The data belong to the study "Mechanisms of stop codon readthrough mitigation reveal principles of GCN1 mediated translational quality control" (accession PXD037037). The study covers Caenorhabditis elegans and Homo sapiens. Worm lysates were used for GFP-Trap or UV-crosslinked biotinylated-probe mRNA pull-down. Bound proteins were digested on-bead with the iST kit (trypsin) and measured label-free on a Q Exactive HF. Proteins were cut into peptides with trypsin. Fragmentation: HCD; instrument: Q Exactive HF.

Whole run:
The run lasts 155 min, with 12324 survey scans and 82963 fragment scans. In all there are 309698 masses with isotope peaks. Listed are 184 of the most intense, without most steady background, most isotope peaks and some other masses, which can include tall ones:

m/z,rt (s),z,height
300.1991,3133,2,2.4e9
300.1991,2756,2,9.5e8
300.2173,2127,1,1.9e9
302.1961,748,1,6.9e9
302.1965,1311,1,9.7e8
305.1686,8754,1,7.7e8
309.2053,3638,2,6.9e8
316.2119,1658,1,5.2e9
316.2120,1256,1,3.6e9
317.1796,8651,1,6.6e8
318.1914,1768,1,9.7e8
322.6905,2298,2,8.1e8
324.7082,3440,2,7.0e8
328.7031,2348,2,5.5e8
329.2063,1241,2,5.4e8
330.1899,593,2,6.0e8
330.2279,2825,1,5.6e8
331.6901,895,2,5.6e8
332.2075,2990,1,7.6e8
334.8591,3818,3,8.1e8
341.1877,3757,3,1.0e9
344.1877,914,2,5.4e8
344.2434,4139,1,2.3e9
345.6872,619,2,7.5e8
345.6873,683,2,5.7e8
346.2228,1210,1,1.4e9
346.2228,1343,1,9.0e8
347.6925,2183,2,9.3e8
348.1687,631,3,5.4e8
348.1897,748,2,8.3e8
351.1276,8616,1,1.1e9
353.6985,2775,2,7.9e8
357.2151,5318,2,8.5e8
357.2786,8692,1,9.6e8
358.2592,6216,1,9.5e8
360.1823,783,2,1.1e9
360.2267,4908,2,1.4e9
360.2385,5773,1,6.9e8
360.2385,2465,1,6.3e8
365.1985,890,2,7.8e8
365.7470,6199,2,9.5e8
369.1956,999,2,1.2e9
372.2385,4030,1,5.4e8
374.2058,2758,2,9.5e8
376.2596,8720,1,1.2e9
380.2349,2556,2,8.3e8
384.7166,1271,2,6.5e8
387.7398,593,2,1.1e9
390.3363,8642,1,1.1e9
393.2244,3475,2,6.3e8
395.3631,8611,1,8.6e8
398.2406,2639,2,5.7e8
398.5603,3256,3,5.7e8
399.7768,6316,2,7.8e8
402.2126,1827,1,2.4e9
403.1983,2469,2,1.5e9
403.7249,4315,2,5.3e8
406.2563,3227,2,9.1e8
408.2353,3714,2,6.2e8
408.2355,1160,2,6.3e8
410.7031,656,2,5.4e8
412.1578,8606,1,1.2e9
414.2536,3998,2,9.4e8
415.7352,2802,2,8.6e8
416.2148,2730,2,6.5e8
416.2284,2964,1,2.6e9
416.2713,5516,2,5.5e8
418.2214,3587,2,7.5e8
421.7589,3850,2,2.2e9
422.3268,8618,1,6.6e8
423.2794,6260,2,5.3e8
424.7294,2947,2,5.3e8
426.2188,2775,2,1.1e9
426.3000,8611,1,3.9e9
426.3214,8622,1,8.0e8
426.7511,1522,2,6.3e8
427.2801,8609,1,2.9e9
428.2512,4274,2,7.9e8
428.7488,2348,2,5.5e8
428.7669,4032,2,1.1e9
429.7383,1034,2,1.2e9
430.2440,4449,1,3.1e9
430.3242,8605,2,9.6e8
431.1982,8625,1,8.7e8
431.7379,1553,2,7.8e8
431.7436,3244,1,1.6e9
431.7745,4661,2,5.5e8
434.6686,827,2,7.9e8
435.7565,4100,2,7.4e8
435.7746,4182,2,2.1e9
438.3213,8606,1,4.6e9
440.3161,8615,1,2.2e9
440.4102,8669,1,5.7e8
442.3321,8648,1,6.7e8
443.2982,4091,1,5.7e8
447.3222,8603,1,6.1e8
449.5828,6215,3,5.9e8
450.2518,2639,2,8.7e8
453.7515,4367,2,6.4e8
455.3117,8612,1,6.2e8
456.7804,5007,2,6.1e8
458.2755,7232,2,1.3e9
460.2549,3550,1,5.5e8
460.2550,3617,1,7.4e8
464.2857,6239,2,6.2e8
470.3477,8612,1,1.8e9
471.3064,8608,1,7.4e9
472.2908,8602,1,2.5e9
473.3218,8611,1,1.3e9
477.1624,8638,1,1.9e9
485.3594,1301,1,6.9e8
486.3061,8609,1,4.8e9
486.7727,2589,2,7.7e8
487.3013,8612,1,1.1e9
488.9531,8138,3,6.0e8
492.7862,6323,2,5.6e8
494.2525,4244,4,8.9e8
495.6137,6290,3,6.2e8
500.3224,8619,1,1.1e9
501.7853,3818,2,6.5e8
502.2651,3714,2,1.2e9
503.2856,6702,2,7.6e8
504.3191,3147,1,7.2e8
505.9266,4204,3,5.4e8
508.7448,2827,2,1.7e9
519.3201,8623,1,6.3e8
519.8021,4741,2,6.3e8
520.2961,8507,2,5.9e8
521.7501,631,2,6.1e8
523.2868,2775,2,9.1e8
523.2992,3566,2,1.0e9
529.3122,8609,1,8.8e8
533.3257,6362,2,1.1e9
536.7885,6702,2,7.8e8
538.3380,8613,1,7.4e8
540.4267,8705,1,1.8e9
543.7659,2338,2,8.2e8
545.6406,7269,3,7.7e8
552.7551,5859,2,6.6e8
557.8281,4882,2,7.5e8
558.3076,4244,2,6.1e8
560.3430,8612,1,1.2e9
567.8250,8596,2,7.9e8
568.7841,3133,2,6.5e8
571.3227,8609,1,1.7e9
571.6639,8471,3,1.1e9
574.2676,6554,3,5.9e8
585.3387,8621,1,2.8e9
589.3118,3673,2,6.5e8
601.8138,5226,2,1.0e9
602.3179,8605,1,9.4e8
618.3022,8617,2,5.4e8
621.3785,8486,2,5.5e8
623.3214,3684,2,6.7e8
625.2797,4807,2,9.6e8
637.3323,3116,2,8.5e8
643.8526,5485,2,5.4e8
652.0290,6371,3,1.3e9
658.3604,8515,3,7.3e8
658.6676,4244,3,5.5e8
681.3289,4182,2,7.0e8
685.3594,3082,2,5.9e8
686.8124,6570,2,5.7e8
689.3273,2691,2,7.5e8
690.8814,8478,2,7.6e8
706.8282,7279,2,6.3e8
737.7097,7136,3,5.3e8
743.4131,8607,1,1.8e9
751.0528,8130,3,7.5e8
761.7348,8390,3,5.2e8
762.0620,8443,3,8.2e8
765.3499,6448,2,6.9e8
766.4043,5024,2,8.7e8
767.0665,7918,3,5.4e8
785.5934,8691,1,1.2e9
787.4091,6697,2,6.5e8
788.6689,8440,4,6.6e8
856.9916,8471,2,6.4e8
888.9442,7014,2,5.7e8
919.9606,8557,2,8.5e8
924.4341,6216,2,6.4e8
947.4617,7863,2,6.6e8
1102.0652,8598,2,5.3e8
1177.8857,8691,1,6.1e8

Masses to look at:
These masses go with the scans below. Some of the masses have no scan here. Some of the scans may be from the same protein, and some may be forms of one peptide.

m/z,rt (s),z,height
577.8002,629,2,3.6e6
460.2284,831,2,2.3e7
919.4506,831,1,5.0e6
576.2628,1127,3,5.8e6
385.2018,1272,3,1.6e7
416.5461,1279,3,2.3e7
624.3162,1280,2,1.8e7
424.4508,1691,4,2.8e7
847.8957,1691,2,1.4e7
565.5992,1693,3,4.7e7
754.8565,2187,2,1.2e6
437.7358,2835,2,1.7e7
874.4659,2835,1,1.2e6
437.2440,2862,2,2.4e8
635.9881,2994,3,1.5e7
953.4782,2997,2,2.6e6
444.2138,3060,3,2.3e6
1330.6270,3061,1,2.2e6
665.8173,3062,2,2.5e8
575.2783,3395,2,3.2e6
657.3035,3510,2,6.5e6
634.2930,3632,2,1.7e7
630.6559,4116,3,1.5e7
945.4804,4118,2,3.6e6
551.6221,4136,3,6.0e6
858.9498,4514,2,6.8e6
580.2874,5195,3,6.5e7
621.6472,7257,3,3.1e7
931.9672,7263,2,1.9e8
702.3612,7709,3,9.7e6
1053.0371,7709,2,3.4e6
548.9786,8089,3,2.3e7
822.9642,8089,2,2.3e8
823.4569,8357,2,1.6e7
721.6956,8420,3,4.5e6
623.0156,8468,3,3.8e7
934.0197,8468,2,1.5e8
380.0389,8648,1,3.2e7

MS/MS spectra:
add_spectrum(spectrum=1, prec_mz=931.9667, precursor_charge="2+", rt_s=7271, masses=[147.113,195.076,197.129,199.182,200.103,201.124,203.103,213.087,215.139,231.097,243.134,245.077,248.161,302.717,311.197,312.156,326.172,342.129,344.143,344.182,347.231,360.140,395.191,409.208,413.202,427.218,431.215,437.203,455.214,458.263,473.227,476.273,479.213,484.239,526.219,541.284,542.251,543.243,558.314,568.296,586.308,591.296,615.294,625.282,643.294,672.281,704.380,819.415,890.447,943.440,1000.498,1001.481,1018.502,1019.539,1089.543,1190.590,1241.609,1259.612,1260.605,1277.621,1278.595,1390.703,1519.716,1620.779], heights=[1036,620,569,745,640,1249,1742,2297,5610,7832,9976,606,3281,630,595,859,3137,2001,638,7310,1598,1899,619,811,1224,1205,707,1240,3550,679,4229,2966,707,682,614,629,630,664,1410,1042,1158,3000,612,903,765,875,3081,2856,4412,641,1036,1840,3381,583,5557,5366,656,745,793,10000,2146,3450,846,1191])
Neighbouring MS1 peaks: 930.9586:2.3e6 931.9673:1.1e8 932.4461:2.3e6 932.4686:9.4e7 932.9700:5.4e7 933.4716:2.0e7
Annotation: 147.113: y1, 248.161: y2, 347.231: y3, 476.273: y4, 591.296: y5, 704.380: y6, 819.415: y7, 890.447: y8, 1018.502: y9, 1089.543: y10, 1190.590: y11, 1277.621: y12, 1390.703: y13, 1620.779: y15, 243.134: b2, 344.182: b3, 473.227: b4, 586.308: b5, 458.263: y4-H2O, 1000.498: y9-H2O, 1001.481: y9-NH3, 1259.612: y12-H2O, 1260.605: y12-NH3, 326.172: b3-H2O, 455.214: b4-H2O, 568.296: b5-H2O, 215.139: a2, 558.314: a5, 200.103: internal-AQ, 201.124: internal-LS, 203.103: internal-ET-CO, 213.087: internal-ET-H2O, 231.097: internal-ET, 245.077: internal-DE, 342.129: internal-ETE-H2O, 344.143: internal-DLD, 360.140: internal-ETE, 431.215: internal-TELS
Best match: LETELSTAQADLDEVTK
Certainty: 99%
From: Paramyosin (unc-15, P10567)

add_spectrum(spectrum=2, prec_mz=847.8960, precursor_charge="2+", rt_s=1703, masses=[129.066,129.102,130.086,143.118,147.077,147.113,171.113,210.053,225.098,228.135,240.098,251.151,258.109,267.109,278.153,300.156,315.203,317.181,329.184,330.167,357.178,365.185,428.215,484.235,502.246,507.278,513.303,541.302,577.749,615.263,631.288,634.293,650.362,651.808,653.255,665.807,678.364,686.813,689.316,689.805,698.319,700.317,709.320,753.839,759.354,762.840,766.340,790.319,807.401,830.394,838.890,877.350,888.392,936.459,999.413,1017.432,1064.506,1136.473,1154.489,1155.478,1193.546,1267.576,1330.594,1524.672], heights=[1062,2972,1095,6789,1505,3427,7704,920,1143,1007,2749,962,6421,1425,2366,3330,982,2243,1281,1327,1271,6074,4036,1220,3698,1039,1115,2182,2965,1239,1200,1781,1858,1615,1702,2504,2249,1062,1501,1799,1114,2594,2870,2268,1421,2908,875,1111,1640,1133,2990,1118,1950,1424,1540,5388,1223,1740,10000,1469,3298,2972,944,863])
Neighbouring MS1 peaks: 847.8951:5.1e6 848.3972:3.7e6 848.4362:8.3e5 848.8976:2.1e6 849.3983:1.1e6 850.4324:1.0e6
Annotation: 147.113: y1, 278.153: y2, 365.185: y3, 502.246: y4, 631.288: y5, 759.354: y6, 888.392: y7, 1017.432: y8, 1154.489: y9, 577.749: y9^2, 1267.576: y10, 634.293: y10^2, 698.319: y11^2, 1524.672: y12, 762.840: y12^2, 171.113: b2, 300.156: b3, 428.215: b4, 541.302: b5, 678.364: b6, 807.401: b7, 1064.506: b9, 1193.546: b10, 1330.594: b11, 665.807: b11^2, 709.320: b12^2, 129.102: y1-H2O, 130.086: y1-NH3, 484.235: y4-H2O, 999.413: y8-H2O, 1136.473: y9-H2O, 689.316: y11-H2O^2, 689.805: y11-NH3^2, 753.839: y12-H2O^2, 700.317: b12-H2O^2, 143.118: a2, 513.303: a5, 650.362: a6, 838.890: precursor-H2O^2, 225.098: internal-HS, 240.098: internal-EQ-H2O, 251.151: internal-LH, 258.109: internal-EQ, 267.109: internal-HE, 357.178: internal-VEQ
Best match: AVEQLHEEQEHSMK
Certainty: 99%
From: Paramyosin (unc-15, P10567)

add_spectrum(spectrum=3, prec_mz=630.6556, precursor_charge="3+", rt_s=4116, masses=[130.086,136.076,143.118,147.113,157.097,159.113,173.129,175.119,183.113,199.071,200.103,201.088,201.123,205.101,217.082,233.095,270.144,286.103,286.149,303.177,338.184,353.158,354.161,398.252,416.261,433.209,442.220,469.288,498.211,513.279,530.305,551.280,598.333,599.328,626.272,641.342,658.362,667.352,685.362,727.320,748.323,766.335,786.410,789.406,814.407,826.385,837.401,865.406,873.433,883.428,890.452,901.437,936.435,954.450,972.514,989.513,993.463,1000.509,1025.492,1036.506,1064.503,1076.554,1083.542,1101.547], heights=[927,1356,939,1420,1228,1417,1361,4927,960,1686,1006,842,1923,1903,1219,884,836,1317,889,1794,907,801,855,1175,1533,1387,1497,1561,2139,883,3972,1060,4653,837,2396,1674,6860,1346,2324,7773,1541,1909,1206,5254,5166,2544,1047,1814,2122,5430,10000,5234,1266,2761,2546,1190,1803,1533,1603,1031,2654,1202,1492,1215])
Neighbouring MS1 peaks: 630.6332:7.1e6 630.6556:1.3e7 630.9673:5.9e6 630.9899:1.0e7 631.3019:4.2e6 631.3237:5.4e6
Annotation: 175.119: y1, 303.177: y2, 416.261: y3, 530.305: y4, 658.362: y5, 789.406: y6, 890.452: y7, 989.513: y8, 1076.554: y9, 398.252: b3, 469.288: b4, 598.333: b5, 685.362: b6, 814.407: b7, 901.437: b8, 1000.509: b9, 1101.547: b10, 551.280: b10^2, 286.149: y2-NH3, 513.279: y4-NH3, 641.342: y5-NH3, 873.433: y7-NH3, 667.352: b6-H2O, 883.428: b8-H2O, 442.220: b8-H2O^2, 1083.542: b10-H2O, 786.410: a7, 972.514: a9, 173.129: internal-VT-CO, 183.113: internal-VT-H2O, 199.071: internal-ES-H2O, 201.088: internal-AE, 201.123: internal-VT, 205.101: internal-TM-CO, 217.082: internal-ES, 233.095: internal-TM
Best match: RQLAESESVTMQNLQR
Certainty: 99%
From: Paramyosin (unc-15, P10567)
Probable co-eluting peptide: EYRDTTVAGAVTQC[+57.0215]YR [z=3] - 338.184: y2, 498.211: y3, 626.272: y4, 727.320: y5, 766.335: b6, 826.385: y6, 865.406: b7, 954.450: y8, 993.463: b9, 1064.503: b10

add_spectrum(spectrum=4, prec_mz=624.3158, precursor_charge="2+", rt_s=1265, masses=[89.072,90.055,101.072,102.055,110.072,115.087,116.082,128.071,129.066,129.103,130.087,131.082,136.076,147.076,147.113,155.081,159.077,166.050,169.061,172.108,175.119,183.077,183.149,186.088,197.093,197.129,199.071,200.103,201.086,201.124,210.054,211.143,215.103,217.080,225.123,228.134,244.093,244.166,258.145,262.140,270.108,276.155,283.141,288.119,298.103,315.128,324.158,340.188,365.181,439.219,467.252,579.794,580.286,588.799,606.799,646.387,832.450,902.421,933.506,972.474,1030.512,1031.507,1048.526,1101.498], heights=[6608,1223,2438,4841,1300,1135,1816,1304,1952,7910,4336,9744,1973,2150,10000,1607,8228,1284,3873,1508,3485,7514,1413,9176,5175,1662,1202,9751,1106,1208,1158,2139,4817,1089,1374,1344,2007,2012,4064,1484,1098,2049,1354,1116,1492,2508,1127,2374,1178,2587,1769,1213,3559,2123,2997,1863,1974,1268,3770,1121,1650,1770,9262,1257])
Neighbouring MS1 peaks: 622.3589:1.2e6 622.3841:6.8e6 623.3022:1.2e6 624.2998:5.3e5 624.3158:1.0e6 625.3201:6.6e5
Annotation: 147.113: y1, 276.155: y2, 646.387: y5, 832.450: y7, 933.506: y8, 467.252: y8^2, 1048.526: y9, 588.799: y10^2, 200.103: b2, 315.128: b3, 972.474: b9, 129.103: y1-H2O, 130.087: y1-NH3, 258.145: y2-H2O, 1030.512: y9-H2O, 1031.507: y9-NH3, 579.794: y10-H2O^2, 580.286: y10-NH3^2, 183.077: b2-NH3, 298.103: b3-NH3, 172.108: a2, 270.108: internal-DTA-H2O, 288.119: internal-DTA, 101.072: imm. Q, 102.055: imm. E
Best match: AQDTADRLTEK
Certainty: 99%
From: Paramyosin (unc-15, P10567)

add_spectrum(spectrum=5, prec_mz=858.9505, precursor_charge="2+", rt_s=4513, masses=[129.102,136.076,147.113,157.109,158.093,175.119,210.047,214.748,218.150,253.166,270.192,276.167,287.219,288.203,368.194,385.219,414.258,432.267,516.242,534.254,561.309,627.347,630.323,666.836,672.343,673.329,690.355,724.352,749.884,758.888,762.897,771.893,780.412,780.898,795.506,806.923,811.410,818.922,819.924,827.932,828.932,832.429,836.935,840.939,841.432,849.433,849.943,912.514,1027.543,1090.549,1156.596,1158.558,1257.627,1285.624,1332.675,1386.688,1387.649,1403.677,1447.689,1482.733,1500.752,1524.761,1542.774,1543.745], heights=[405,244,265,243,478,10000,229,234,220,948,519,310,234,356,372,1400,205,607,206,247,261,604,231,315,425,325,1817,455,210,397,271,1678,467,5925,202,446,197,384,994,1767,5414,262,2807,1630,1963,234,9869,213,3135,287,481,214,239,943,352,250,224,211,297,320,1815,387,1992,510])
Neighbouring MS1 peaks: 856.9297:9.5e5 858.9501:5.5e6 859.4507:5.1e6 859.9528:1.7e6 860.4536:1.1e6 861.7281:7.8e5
Annotation: 175.119: y1, 432.267: y3, 561.309: y4, 690.355: y5, 1090.549: y9, 1332.675: y11, 666.836: y11^2, 1447.689: y12, 724.352: y12^2, 270.192: b2, 385.219: b3, 627.347: b5, 912.514: b8, 1027.543: b9, 1156.596: b10, 1285.624: b11, 1386.688: b12, 1542.774: b13, 771.893: b13^2, 157.109: y1-H2O, 158.093: y1-NH3, 414.258: y3-H2O, 672.343: y5-H2O, 673.329: y5-NH3, 253.166: b2-NH3, 368.194: b3-NH3, 1524.761: b13-H2O, 1257.627: a11, 849.943: precursor-H2O^2, 516.242: internal-EETR
Best match: IRDLETALDEETRR
Certainty: 99%
From: Paramyosin (unc-15, P10567)

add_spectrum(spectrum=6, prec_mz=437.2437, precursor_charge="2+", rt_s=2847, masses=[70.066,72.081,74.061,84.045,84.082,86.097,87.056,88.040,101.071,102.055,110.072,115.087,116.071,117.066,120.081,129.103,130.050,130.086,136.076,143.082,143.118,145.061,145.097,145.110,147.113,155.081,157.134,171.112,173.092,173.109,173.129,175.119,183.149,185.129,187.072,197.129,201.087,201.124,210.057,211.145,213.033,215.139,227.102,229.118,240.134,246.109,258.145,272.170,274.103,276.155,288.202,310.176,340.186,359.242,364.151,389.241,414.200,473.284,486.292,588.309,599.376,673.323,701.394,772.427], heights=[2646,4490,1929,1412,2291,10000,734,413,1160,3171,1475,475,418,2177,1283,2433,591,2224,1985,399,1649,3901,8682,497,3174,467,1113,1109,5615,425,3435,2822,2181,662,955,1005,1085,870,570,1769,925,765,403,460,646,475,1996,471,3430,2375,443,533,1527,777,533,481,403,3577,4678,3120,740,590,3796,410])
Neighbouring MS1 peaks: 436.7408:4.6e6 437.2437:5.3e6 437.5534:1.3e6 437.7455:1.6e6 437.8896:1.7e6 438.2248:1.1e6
Annotation: 175.119: y1, 288.202: y2, 359.242: y3, 473.284: y4, 588.309: y5, 701.394: y6, 772.427: y7, 173.092: b2, 155.081: b2-H2O, 74.061: a1, 145.097: a2, 414.200: internal-ALDN, 86.097: imm. L/I, 87.056: imm. N, 88.040: imm. D
Best match: TALDNAIR
Certainty: 99%
From: Paramyosin (unc-15, P10567)

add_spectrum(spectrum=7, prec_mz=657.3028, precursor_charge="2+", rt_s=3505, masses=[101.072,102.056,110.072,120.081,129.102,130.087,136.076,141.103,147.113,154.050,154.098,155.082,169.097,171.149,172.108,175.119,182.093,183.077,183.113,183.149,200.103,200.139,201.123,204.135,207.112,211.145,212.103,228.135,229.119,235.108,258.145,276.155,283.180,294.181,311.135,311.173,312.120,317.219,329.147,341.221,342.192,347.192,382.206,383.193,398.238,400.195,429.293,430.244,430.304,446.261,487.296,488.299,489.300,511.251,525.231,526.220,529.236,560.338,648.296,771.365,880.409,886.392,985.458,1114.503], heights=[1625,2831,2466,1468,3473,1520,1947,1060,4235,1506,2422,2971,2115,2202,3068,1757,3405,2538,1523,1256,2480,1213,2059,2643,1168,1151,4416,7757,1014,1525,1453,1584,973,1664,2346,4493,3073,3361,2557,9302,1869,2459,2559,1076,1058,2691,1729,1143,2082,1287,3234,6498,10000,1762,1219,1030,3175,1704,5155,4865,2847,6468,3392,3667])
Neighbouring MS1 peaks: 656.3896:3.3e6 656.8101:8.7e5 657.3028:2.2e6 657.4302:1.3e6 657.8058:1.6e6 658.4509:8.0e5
Annotation: 175.119: y1, 400.195: y4, 529.236: y5, 771.365: y7, 886.392: y8, 1114.503: y10, 200.103: b2, 329.147: b3, 985.458: b9, 182.093: b2-H2O, 183.077: b2-NH3, 311.135: b3-H2O, 312.120: b3-NH3, 525.231: b5-H2O, 526.220: b5-NH3, 101.072: a1, 172.108: a2, 648.296: precursor-H2O^2, 102.056: imm. E
Best match: QAEVDLEEAN[-17.0265]GR
Certainty: 70%
From: Paramyosin (unc-15, P10567), if the peptide is right

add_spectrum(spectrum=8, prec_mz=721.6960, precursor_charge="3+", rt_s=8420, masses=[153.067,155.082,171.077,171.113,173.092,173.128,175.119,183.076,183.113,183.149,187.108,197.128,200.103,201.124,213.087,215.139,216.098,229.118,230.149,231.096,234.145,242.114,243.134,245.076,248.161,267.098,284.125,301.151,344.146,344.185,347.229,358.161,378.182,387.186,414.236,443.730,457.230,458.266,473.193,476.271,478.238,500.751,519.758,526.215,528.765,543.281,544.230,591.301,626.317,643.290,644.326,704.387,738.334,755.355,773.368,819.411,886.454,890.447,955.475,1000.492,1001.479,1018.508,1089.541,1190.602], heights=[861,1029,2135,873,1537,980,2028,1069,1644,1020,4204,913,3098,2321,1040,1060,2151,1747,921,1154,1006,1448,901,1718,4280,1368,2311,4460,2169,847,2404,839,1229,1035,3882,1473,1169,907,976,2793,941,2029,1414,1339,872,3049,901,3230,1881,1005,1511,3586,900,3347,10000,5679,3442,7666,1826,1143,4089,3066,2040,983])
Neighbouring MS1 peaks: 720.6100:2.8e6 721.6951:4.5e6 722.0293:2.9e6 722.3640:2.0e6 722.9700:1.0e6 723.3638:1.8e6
Compared with scan 1, this peptide measures about 300.15 Da heavier. The peaks in common include that scan's y4, y5, y6, y7, y8, y9, y10 and y11. Shifted by that mass: scan 1's b2 to 543.281 (b4 here), b3 to 644.326 (b5 here), b4 to 773.368 (b6 here), b5 to 886.454 (b7 here).
Annotation: 248.161: y2, 347.229: y3, 476.271: y4, 591.301: y5, 704.387: y6, 819.411: y7, 890.447: y8, 1018.508: y9, 1089.541: y10, 1190.602: y11, 301.151: b2, 414.236: b3, 543.281: b4, 644.326: b5, 773.368: b6, 387.186: b6^2, 886.454: b7, 443.730: b7^2, 230.149: y2-H2O, 458.266: y4-H2O, 344.185: y6-NH3^2, 1000.492: y9-H2O, 1001.479: y9-NH3, 500.751: y9-H2O^2, 284.125: b2-NH3, 626.317: b5-H2O, 755.355: b6-H2O, 378.182: b6-H2O^2, 955.475: b8-H2O, 478.238: b8-H2O^2, 528.765: b9-H2O^2, 155.082: internal-TA-H2O, 173.092: internal-TA, 173.128: internal-LS-CO, 183.113: internal-LS-H2O, 200.103: internal-AQ, 201.124: internal-LS, 213.087: internal-ET-H2O, 215.139: internal-LE-CO, 229.118: internal-DL, 231.096: internal-ET, 243.134: internal-LE, 245.076: internal-DE, 344.146: internal-DLD, 358.161: internal-LDE, 457.230: internal-LDEV
Best match: NK[+58.0055]LETELSTAQADLDEVTK
Certainty: 70%
From: Paramyosin (unc-15, P10567), if the peptide is right

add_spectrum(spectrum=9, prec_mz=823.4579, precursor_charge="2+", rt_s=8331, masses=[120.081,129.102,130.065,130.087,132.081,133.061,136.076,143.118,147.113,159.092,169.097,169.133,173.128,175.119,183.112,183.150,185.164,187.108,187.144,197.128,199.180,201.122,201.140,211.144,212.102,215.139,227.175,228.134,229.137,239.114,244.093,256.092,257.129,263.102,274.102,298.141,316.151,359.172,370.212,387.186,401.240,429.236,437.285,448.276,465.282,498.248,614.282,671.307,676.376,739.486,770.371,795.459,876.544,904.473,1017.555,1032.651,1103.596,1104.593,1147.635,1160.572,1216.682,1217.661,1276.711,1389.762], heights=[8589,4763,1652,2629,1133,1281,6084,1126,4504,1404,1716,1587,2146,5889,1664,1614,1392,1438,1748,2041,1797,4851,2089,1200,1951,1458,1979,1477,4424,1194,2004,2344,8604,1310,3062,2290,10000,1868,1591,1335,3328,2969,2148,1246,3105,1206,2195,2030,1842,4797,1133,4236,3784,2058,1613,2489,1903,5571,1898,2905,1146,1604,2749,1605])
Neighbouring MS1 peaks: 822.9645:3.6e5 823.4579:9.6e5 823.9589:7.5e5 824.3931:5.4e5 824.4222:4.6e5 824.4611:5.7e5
Annotation: 147.113: y1, 448.276: y4, 676.376: y6, 904.473: y8, 1017.555: y9, 1104.593: y10, 1217.661: y11, 201.122: b2, 316.151: b3, 429.236: b4, 129.102: y1-H2O, 130.087: y1-NH3, 183.112: b2-H2O, 298.141: b3-H2O, 173.128: a2, 401.240: a4
Best match: ISDLISINNN[+0.9840]LTSIK
Certainty: 60%
Other candidates: ISDLISINN[+0.9840]NLTSIK (prob. 20%); ISDLISIN[+0.9840]NNLTSIK (prob. 15%)
From: Paramyosin (unc-15, P10567)

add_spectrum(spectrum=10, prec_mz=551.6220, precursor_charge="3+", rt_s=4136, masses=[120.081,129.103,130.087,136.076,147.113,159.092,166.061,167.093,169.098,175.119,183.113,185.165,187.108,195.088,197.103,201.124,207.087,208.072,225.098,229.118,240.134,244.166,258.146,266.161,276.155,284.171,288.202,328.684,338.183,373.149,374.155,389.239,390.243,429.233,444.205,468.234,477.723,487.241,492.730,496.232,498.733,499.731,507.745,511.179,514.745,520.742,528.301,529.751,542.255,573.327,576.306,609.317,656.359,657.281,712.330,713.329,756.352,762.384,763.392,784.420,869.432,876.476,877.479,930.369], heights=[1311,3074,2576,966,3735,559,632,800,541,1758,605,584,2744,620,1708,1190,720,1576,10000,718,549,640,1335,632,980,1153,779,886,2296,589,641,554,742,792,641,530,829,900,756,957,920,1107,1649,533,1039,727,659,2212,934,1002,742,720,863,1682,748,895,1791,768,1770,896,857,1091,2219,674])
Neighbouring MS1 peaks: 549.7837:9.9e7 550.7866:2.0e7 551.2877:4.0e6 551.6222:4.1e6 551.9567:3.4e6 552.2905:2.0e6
Annotation: 147.113: y1, 284.171: y2, 542.255: y4, 657.281: y5, 756.352: y6, 869.432: y7, 429.233: b3, 528.301: b4, 656.359: b5, 328.684: b5^2, 784.420: b6, 129.103: y1-H2O, 130.087: y1-NH3, 266.161: y2-H2O, 511.179: internal-DEEH
Best match: IK[+58.0055]EVQQLVDEEHK
Certainty: 70%
From: Paramyosin (unc-15, P10567), if the peptide is right

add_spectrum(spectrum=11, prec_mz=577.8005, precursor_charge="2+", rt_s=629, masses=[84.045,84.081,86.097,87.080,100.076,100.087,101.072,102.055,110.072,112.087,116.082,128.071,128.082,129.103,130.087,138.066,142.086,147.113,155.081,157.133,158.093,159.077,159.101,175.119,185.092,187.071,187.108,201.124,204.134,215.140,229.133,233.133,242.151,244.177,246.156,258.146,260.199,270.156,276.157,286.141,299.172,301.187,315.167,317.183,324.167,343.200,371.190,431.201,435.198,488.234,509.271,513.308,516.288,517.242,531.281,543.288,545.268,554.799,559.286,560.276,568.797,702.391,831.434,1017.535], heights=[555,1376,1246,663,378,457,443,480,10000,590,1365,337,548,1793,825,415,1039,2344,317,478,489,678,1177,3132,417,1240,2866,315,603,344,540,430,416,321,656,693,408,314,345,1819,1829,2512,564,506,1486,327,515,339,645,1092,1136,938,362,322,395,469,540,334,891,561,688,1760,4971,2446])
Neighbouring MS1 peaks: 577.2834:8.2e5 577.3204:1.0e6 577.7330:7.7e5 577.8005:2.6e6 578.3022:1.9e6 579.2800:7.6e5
Annotation: 175.119: y1, 702.391: y6, 831.434: y7, 1017.535: y8, 509.271: y8^2, 324.167: b2, 158.093: y1-NH3, 435.198: b3-H2O, 568.797: precursor-H2O^2, 299.172: internal-NAL, 84.045: imm. E-H2O, 86.097: imm. L/I, 101.072: imm. Q, 102.055: imm. E, 110.072: imm. H, 112.087: imm. R-NH3
Best match: HK[+58.0055]ETQNALR
Certainty: 75%
From: Paramyosin (unc-15, P10567), if the peptide is right

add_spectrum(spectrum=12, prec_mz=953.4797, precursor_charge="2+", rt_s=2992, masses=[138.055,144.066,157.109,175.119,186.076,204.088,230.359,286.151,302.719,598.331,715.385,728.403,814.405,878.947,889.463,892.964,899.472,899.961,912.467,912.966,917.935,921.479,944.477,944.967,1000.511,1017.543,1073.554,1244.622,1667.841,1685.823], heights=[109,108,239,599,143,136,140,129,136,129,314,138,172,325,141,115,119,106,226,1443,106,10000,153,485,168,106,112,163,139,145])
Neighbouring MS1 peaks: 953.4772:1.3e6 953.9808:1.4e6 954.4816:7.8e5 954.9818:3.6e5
Relative to scan 3, this peptide measures about 16.00 Da heavier. Shared peaks include scan 3's b5, b7, b9 and y1.
Annotation: 175.119: y1, 598.331: b5, 814.405: b7, 1000.511: b9, 157.109: y1-H2O, 286.151: y2-NH3, 1244.622: y11-CH4SO, 1667.841: b15-CH4SO, 921.479: precursor-CH4SO^2, 944.477: precursor-H2O^2, 944.967: precursor-NH3^2
Best match: RQLAESESVTM[+15.9949]QNLQR
Certainty: 90%
From: Paramyosin (unc-15, P10567)

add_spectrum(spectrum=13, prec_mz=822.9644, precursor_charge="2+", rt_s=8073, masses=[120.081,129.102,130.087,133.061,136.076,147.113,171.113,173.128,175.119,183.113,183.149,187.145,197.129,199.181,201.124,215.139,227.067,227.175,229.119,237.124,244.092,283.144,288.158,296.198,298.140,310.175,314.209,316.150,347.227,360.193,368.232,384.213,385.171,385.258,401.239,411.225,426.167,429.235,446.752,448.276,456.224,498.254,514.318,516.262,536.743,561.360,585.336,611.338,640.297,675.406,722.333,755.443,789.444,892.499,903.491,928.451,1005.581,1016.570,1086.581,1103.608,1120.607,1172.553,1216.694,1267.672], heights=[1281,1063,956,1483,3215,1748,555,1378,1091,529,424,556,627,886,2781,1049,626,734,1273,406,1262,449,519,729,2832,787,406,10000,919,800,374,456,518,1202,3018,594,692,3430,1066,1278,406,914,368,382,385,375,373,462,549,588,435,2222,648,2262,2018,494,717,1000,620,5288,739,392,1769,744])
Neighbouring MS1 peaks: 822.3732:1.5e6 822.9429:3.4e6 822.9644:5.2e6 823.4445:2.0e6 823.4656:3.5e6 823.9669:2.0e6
Annotation: 147.113: y1, 347.227: y3, 448.276: y4, 561.360: y5, 675.406: y6, 789.444: y7, 903.491: y8, 1016.570: y9, 1103.608: y10, 1216.694: y11, 201.124: b2, 316.150: b3, 429.235: b4, 129.102: y1-H2O, 130.087: y1-NH3, 1086.581: y10-NH3, 183.113: b2-H2O, 298.140: b3-H2O, 411.225: b4-H2O, 611.338: b6-H2O, 173.128: a2, 288.158: a3, 401.239: a4, 199.181: internal-LI-CO, 227.175: internal-LI, 229.119: internal-DL, 296.198: internal-LIS-H2O, 314.209: internal-LIS
Best match: ISDLISINNNLTSIK
Certainty: 99%
From: Paramyosin (unc-15, P10567)
Probable co-eluting peptide: LTYFDIHGLAEPIR [z=2] - 175.119: y1, 215.139: b2, 385.258: y3, 585.336: y5, 640.297: b5, 755.443: y7, 892.499: y8, 1005.581: y9, 1120.607: y10, 1267.672: y11

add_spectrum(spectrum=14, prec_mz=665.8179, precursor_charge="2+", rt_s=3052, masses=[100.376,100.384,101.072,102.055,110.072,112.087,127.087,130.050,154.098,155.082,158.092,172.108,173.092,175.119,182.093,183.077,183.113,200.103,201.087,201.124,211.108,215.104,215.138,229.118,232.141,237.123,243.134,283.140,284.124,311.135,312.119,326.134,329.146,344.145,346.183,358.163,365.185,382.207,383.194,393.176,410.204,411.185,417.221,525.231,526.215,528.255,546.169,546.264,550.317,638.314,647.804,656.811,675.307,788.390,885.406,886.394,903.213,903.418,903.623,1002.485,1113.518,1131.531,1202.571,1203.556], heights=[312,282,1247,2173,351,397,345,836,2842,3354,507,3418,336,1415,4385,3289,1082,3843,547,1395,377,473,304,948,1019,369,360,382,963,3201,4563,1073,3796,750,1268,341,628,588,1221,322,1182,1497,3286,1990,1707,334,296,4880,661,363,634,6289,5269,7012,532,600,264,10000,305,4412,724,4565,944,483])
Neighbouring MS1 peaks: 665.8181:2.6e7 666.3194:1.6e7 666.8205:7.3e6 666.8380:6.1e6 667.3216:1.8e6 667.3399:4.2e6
Annotation: 175.119: y1, 232.141: y2, 346.183: y3, 417.221: y4, 546.264: y5, 675.307: y6, 788.390: y7, 903.418: y8, 1002.485: y9, 1131.531: y10, 1202.571: y11, 200.103: b2, 329.146: b3, 158.092: y1-NH3, 528.255: y5-H2O, 885.406: y8-H2O, 886.394: y8-NH3, 1113.518: y10-H2O, 182.093: b2-H2O, 183.077: b2-NH3, 311.135: b3-H2O, 312.119: b3-NH3, 410.204: b4-H2O, 411.185: b4-NH3, 525.231: b5-H2O, 526.215: b5-NH3, 638.314: b6-H2O, 101.072: a1, 172.108: a2, 656.811: precursor-H2O^2, 173.092: internal-AE-CO, 201.087: internal-AE, 201.124: internal-EV-CO, 211.108: internal-EV-H2O, 215.104: internal-VD, 215.138: internal-LE-CO, 229.118: internal-EV, 243.134: internal-LE, 326.134: internal-EVD-H2O, 344.145: internal-EVD, 358.163: internal-DLE, 102.055: imm. E, 112.087: imm. R-NH3
Best match: QAEVDLEEANGR
Certainty: 99%
From: Paramyosin (unc-15, P10567)

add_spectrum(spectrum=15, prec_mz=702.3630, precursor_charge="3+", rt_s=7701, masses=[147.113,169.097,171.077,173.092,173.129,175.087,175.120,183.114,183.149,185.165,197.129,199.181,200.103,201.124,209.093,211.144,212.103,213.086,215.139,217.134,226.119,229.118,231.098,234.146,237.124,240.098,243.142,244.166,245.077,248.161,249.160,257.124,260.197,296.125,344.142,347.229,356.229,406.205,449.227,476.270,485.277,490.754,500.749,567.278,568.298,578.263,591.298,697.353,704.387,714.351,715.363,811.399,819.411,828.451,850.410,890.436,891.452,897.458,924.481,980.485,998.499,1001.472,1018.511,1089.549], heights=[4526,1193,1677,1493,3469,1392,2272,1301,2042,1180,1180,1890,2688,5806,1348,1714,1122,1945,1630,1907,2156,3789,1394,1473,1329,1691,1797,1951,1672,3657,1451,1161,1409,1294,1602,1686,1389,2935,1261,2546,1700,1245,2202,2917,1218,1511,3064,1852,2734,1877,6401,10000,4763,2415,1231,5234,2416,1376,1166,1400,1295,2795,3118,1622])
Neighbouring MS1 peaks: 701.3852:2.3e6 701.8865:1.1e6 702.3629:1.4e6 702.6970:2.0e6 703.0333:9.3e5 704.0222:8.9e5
Compared with scan 1, the neutral mass is about 242.15 Da heavier. Recurring here: scan 1's y3, y4, y5, y6, y7, y8, y9 and y10. Moved by the same mass: that scan's b2 to 485.277 (b4 here), b4 to 715.363 (b6 here), b5 to 828.451 (b7 here).
Annotation: 147.113: y1, 248.161: y2, 347.229: y3, 476.270: y4, 591.298: y5, 704.387: y6, 819.411: y7, 890.436: y8, 1018.511: y9, 1089.549: y10, 243.142: b2, 356.229: b3, 485.277: b4, 715.363: b6, 828.451: b7, 1001.472: y9-NH3, 500.749: y9-H2O^2, 226.119: b2-NH3, 697.353: b6-H2O, 897.458: b8-H2O, 998.499: b9-H2O, 173.092: internal-TA, 173.129: internal-LS-CO, 183.114: internal-LS-H2O, 200.103: internal-AQ, 201.124: internal-LS, 213.086: internal-ET-H2O, 229.118: internal-DL, 231.098: internal-ET, 245.077: internal-DE
Best match: NKLETELSTAQADLDEVTK
Certainty: 99%
From: Paramyosin (unc-15, P10567)

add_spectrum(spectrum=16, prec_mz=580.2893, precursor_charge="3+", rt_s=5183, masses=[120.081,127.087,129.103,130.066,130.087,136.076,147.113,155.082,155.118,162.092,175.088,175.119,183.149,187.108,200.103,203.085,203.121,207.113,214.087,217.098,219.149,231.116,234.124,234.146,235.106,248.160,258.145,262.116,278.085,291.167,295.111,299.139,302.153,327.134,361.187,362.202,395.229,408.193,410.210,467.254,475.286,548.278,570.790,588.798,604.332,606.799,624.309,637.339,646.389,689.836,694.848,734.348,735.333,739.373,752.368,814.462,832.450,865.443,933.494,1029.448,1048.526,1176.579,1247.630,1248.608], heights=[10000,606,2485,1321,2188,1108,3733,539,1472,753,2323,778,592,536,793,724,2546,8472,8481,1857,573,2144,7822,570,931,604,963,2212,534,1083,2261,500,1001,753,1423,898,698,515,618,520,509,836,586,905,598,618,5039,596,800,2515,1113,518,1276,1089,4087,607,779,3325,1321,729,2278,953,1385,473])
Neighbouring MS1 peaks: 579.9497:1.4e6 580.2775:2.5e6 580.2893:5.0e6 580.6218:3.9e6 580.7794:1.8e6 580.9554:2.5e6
Against scan 4, the neutral mass is about 491.23 Da heavier. Recurring here: that scan's y1, y5, y7, y8, y8^2, y9 and y10^2.
Annotation: 147.113: y1, 646.389: y5, 832.450: y7, 933.494: y8, 467.254: y8^2, 1048.526: y9, 1176.579: y10, 588.798: y10^2, 1247.630: y11, 624.309: y11^2, 689.836: y12^2, 739.373: y13^2, 262.116: b2, 361.187: b3, 129.103: y1-H2O, 130.087: y1-NH3, 258.145: y2-H2O, 130.066: y2-NH3^2, 234.124: a2, 175.088: internal-MA-CO, 200.103: internal-AQ, 203.085: internal-MA, 203.121: internal-VM-CO, 231.116: internal-VM, 302.153: internal-VMA, 120.081: imm. F
Best match: NFVMAQDTADRLTEK
Certainty: 99%
From: Paramyosin (unc-15, P10567)

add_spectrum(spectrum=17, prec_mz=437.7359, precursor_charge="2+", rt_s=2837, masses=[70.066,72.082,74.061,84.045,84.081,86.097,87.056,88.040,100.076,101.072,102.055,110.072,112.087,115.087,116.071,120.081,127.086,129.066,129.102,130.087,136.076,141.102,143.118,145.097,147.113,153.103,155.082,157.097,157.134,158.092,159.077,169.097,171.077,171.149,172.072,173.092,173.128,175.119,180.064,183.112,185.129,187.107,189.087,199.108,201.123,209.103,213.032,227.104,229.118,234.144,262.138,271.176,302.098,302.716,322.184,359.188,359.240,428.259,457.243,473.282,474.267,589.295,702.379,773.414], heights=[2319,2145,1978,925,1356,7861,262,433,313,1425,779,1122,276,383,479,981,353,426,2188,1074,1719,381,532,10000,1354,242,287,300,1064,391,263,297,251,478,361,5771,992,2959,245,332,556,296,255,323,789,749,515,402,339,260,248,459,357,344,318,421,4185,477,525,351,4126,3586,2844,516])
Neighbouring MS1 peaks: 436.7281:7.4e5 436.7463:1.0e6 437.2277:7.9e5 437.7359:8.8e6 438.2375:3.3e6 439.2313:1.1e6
Compared with scan 6, the neutral mass is about 0.98 Da heavier. Shared peaks include scan 6's b2, y1 and y3. Shifted by that mass: that scan's y4 to 474.267, y5 to 589.295, y6 to 702.379, y7 to 773.414.
Annotation: 175.119: y1, 359.240: y3, 474.267: y4, 589.295: y5, 702.379: y6, 773.414: y7, 173.092: b2, 158.092: y1-NH3, 271.176: y2-NH3, 457.243: y4-NH3, 155.082: b2-H2O, 74.061: a1, 145.097: a2, 157.134: internal-AL-CO, 185.129: internal-AL, 201.123: internal-LD-CO, 229.118: internal-LD, 302.098: internal-DN[+0.9840]A, 86.097: imm. L/I, 88.040: imm. D, 112.087: imm. R-NH3
Best match: TALDN[+0.9840]AIR
Certainty: 99%
From: Paramyosin (unc-15, P10567)

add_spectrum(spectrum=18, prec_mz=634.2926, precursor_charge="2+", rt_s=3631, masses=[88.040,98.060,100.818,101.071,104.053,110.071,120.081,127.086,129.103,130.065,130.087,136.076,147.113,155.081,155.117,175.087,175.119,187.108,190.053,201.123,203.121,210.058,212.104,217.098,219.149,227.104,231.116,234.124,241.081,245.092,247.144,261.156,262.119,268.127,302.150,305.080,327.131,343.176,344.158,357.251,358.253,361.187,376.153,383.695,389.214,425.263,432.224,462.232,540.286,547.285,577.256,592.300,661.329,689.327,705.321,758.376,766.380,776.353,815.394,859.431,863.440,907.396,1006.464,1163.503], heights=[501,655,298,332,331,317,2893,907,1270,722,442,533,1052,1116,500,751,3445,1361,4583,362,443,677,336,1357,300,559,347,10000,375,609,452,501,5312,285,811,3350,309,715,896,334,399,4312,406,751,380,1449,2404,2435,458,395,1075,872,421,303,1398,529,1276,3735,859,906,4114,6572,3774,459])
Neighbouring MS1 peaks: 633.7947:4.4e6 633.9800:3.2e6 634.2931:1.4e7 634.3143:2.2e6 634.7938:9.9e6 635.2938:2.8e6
Relative to scan 16, the neutral mass is about 471.28 Da lighter. Recurring here: that scan's b2 and b3. Shifted by that mass: scan 16's y5 to 175.119 (y1 here), y9 to 577.256 (y5 here), y11 to 776.353 (y7 here).
Annotation: 175.119: y1, 462.232: y4, 577.256: y5, 705.321: y6, 776.353: y7, 1006.464: y9, 262.119: b2, 361.187: b3, 907.396: b8, 245.092: b2-NH3, 343.176: b3-H2O, 344.158: b3-NH3, 234.124: a2, 203.121: internal-VM-CO, 219.149: internal-FV-CO, 231.116: internal-VM, 247.144: internal-FV, 88.040: imm. D, 101.071: imm. Q, 104.053: imm. M, 120.081: imm. F
Best match: NFVMAQDTADR
Certainty: 99%
From: Paramyosin (unc-15, P10567)

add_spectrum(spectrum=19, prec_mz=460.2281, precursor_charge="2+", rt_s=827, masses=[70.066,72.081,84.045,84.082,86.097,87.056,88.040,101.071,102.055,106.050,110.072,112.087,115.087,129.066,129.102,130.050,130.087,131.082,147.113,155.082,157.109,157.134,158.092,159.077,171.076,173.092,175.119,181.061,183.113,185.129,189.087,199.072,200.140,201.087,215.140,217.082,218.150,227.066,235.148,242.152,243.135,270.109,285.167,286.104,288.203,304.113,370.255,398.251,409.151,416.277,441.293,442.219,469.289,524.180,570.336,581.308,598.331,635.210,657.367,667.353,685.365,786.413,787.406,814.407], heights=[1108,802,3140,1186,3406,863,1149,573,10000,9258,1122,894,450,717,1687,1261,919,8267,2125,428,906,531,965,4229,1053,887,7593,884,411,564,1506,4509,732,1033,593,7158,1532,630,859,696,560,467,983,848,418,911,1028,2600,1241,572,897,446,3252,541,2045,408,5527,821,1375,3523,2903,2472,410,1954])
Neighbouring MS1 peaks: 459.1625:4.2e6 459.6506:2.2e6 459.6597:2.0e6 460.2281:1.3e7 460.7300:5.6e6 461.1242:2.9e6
Compared with scan 3, this peptide measures about 970.50 Da lighter. Shared peaks include that scan's b3, b4, b5, b6 and b7. Shifted by that mass: scan 3's y9 to 106.050 (y1 here).
Annotation: 106.050: y1, 285.167: b2, 398.251: b3, 469.289: b4, 235.148: b4^2, 598.331: b5, 685.365: b6, 814.407: b7, 88.040: y1-H2O, 217.082: y2-H2O, 304.113: y3-H2O, 581.308: b5-NH3, 667.353: b6-H2O, 370.255: a3, 441.293: a4, 570.336: a5, 657.367: a6, 786.413: a7, 84.045: imm. E-H2O, 86.097: imm. L/I, 101.071: imm. Q, 102.055: imm. E, 112.087: imm. R-NH3
Best match: RQLAESES
Certainty: 99%
From: Paramyosin (unc-15, P10567)

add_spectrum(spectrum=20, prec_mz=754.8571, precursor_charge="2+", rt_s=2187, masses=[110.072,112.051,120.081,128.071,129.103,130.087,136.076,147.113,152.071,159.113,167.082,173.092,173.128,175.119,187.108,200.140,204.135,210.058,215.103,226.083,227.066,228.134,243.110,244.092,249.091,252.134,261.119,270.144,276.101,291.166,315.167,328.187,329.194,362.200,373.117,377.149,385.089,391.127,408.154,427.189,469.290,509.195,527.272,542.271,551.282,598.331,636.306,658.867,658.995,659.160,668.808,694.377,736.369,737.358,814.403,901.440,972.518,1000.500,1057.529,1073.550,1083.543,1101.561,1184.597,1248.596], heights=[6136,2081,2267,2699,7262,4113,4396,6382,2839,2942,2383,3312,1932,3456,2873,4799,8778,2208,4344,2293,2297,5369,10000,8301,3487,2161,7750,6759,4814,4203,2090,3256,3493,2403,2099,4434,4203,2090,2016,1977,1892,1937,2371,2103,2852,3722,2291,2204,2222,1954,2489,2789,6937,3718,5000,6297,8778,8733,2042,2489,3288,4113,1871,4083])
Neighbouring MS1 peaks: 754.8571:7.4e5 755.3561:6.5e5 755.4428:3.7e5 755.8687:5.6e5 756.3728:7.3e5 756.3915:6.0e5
Relative to scan 12, the neutral mass is about 397.25 Da lighter. The peaks in common include that scan's b5, b7 and b9.
Annotation: 261.119: y2, 408.154: y3, 509.195: y4, 469.290: b4, 598.331: b5, 814.403: b7, 901.440: b8, 1000.500: b9, 1101.561: b10, 551.282: b10^2, 1248.596: b11, 243.110: y2-H2O, 244.092: y2-NH3, 391.127: y3-NH3, 1083.543: b10-H2O, 542.271: b10-H2O^2, 1184.597: b11-CH4SO, 972.518: a9, 377.149: internal-TM[+15.9949]Q
Best match: RQLAESESVTM[+15.9949]QN
Certainty: 99%
From: Paramyosin (unc-15, P10567)

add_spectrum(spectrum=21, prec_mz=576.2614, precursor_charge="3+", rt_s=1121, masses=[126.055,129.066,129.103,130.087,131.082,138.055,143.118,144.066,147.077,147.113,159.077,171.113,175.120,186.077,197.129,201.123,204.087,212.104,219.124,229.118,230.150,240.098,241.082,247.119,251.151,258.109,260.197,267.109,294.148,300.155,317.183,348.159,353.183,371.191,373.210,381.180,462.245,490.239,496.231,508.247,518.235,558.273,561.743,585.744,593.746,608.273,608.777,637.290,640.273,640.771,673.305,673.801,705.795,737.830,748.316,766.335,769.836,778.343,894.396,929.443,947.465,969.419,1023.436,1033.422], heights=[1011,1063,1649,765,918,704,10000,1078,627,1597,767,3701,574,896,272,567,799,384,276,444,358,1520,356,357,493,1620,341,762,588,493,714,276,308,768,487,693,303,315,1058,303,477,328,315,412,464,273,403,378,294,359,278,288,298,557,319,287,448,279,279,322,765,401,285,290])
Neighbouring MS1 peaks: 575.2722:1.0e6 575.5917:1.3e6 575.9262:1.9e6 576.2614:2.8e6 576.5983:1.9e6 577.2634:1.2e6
Against scan 2, this peptide measures about 31.98 Da heavier. Shared peaks include that scan's b2, b3 and y1. Moved by the same mass, divided by the ion's charge: scan 2's y9^2 to 593.746.
Annotation: 147.113: y1, 294.148: y2, 381.180: y3, 518.235: y4, 1033.422: y8, 593.746: y9^2, 171.113: b2, 300.155: b3, 673.801: b11^2, 129.103: y1-H2O, 130.087: y1-NH3, 230.150: y2-CH4SO, 317.183: y3-CH4SO, 561.743: y9-CH4SO^2, 705.795: y11-NH3^2, 769.836: y12-H2O^2, 143.118: a2, 201.123: internal-VE-CO, 229.118: internal-VE, 240.098: internal-EQ-H2O, 258.109: internal-EQ, 267.109: internal-EH, 353.183: internal-EQL-H2O, 371.191: internal-EQL
Best match: AVEQLH[+15.9949]EEQEHSM[+15.9949]K
Certainty: 70%
From: Paramyosin (unc-15, P10567), if the peptide is right

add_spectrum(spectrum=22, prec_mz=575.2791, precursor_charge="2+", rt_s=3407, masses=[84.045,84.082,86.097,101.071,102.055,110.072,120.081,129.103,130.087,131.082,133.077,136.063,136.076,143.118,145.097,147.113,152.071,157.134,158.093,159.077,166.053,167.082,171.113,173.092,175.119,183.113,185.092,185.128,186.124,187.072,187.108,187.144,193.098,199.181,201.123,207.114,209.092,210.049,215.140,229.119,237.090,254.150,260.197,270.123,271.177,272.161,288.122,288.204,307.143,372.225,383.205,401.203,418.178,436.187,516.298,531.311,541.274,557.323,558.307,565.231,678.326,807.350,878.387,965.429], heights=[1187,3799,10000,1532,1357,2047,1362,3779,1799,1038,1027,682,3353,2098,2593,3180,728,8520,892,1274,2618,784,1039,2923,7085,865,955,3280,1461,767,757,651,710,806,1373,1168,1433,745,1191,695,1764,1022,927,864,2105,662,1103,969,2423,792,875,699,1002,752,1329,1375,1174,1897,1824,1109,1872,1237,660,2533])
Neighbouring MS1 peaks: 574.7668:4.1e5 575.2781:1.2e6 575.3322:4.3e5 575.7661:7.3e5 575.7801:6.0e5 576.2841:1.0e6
Annotation: 147.113: y1, 307.143: y2, 436.187: y3, 565.231: y4, 678.326: y5, 807.350: y6, 878.387: y7, 965.429: y8, 185.128: b2, 272.161: b3, 129.103: y1-H2O, 130.087: y1-NH3, 418.178: y3-H2O, 254.150: b3-H2O, 157.134: a2, 288.122: internal-SAE, 401.203: internal-LSAE, 84.045: imm. E-H2O, 84.082: imm. K-NH3, 86.097: imm. L/I, 102.055: imm. E
Best match: ALSAELEEC[+57.0215]K
Certainty: 99%
From: Paramyosin (unc-15, P10567)

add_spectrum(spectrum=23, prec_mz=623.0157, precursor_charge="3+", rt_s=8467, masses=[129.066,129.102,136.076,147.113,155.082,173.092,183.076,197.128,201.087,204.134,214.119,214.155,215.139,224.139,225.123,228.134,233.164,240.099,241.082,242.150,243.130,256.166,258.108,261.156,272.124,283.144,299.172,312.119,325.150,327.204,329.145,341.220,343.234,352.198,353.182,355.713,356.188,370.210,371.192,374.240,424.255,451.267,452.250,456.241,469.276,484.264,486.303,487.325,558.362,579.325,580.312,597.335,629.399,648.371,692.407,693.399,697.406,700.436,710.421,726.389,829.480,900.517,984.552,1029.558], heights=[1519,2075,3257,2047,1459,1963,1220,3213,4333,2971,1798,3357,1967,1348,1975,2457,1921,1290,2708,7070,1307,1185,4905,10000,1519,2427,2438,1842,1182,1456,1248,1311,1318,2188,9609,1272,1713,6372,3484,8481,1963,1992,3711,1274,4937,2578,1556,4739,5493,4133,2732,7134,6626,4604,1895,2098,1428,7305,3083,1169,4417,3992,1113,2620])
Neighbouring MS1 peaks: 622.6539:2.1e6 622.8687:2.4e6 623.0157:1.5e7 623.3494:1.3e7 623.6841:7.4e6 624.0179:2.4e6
Annotation: 147.113: y1, 204.134: y2, 261.156: y3, 374.240: y4, 487.325: y5, 558.362: y6, 629.399: y7, 700.436: y8, 829.480: y9, 900.517: y10, 1029.558: y11, 242.150: b2, 370.210: b3, 469.276: b4, 597.335: b5, 710.421: b6, 129.102: y1-H2O, 224.139: b2-H2O, 225.123: b2-NH3, 352.198: b3-H2O, 353.182: b3-NH3, 451.267: b4-H2O, 452.250: b4-NH3, 579.325: b5-H2O, 580.312: b5-NH3, 692.407: b6-H2O, 693.399: b6-NH3, 214.155: a2, 173.092: internal-EA-CO, 183.076: internal-EA-H2O, 201.087: internal-EA, 214.119: internal-AAA, 228.134: internal-QV, 240.099: internal-QE-H2O, 256.166: internal-AAL, 258.108: internal-QE, 272.124: internal-AEA, 327.204: internal-AAAL, 329.145: internal-QEA, 341.220: internal-LQV, 371.192: internal-IQE
Best match: QLQVQIQEAEAAALLGGK
Certainty: 99%
From: Paramyosin (unc-15, P10567)

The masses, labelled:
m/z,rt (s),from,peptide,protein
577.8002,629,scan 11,HK[+58.0055]ETQNALR (uncertain),"unc-15, if the peptide is right"
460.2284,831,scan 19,RQLAESES,unc-15
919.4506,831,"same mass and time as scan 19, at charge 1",RQLAESES,unc-15
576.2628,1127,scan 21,AVEQLH[+15.9949]EEQEHSM[+15.9949]K (uncertain),"unc-15, if the peptide is right"
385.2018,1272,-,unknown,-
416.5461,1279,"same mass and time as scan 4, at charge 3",AQDTADRLTEK,unc-15
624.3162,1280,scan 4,AQDTADRLTEK,unc-15
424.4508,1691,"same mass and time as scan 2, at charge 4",AVEQLHEEQEHSMK,unc-15
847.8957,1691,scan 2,AVEQLHEEQEHSMK,unc-15
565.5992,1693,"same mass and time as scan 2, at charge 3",AVEQLHEEQEHSMK,unc-15
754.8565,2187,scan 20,RQLAESESVTM[+15.9949]QN,unc-15
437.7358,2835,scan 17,TALDN[+0.9840]AIR,unc-15
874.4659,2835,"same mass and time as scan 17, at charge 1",TALDN[+0.9840]AIR,unc-15
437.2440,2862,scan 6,TALDNAIR,unc-15
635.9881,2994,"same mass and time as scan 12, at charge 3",RQLAESESVTM[+15.9949]QNLQR,unc-15
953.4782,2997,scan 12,RQLAESESVTM[+15.9949]QNLQR,unc-15
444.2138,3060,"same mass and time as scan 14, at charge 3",QAEVDLEEANGR,unc-15
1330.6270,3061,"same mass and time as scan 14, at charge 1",QAEVDLEEANGR,unc-15
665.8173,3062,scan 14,QAEVDLEEANGR,unc-15
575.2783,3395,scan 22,ALSAELEEC[+57.0215]K,unc-15
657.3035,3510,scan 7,QAEVDLEEAN[-17.0265]GR (uncertain),"unc-15, if the peptide is right"
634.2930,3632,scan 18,NFVMAQDTADR,unc-15
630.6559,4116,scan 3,RQLAESESVTMQNLQR,unc-15
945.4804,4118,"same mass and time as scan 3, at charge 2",RQLAESESVTMQNLQR,unc-15
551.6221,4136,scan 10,IK[+58.0055]EVQQLVDEEHK (uncertain),"unc-15, if the peptide is right"
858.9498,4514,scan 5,IRDLETALDEETRR,unc-15
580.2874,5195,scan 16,NFVMAQDTADRLTEK,unc-15
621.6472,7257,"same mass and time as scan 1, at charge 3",LETELSTAQADLDEVTK,unc-15
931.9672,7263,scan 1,LETELSTAQADLDEVTK,unc-15
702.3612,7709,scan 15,NKLETELSTAQADLDEVTK,unc-15
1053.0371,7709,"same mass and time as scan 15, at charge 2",NKLETELSTAQADLDEVTK,unc-15
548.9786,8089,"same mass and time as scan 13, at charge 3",ISDLISINNNLTSIK,unc-15
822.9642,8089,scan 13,ISDLISINNNLTSIK,unc-15
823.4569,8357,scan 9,ISDLISINNN[+0.9840]LTSIK (site uncertain),unc-15
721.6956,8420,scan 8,NK[+58.0055]LETELSTAQADLDEVTK (uncertain),"unc-15, if the peptide is right"
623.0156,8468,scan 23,QLQVQIQEAEAAALLGGK,unc-15
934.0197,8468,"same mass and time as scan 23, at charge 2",QLQVQIQEAEAAALLGGK,unc-15
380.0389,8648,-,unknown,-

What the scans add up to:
- Scans 1, 2, 3, 4, 5, 6, 9, 12, 13, 14, 15, 16, 17, 18, 19, 20, 22 and 23: 15 peptides of Paramyosin (unc-15, P10567). These scans cover residues 608-625, 629-674, 693-706, 720-737, 747-760, 788-802 and 808-823 of its 872 residues. Scans 7, 8, 10, 11 and 21 may belong here too.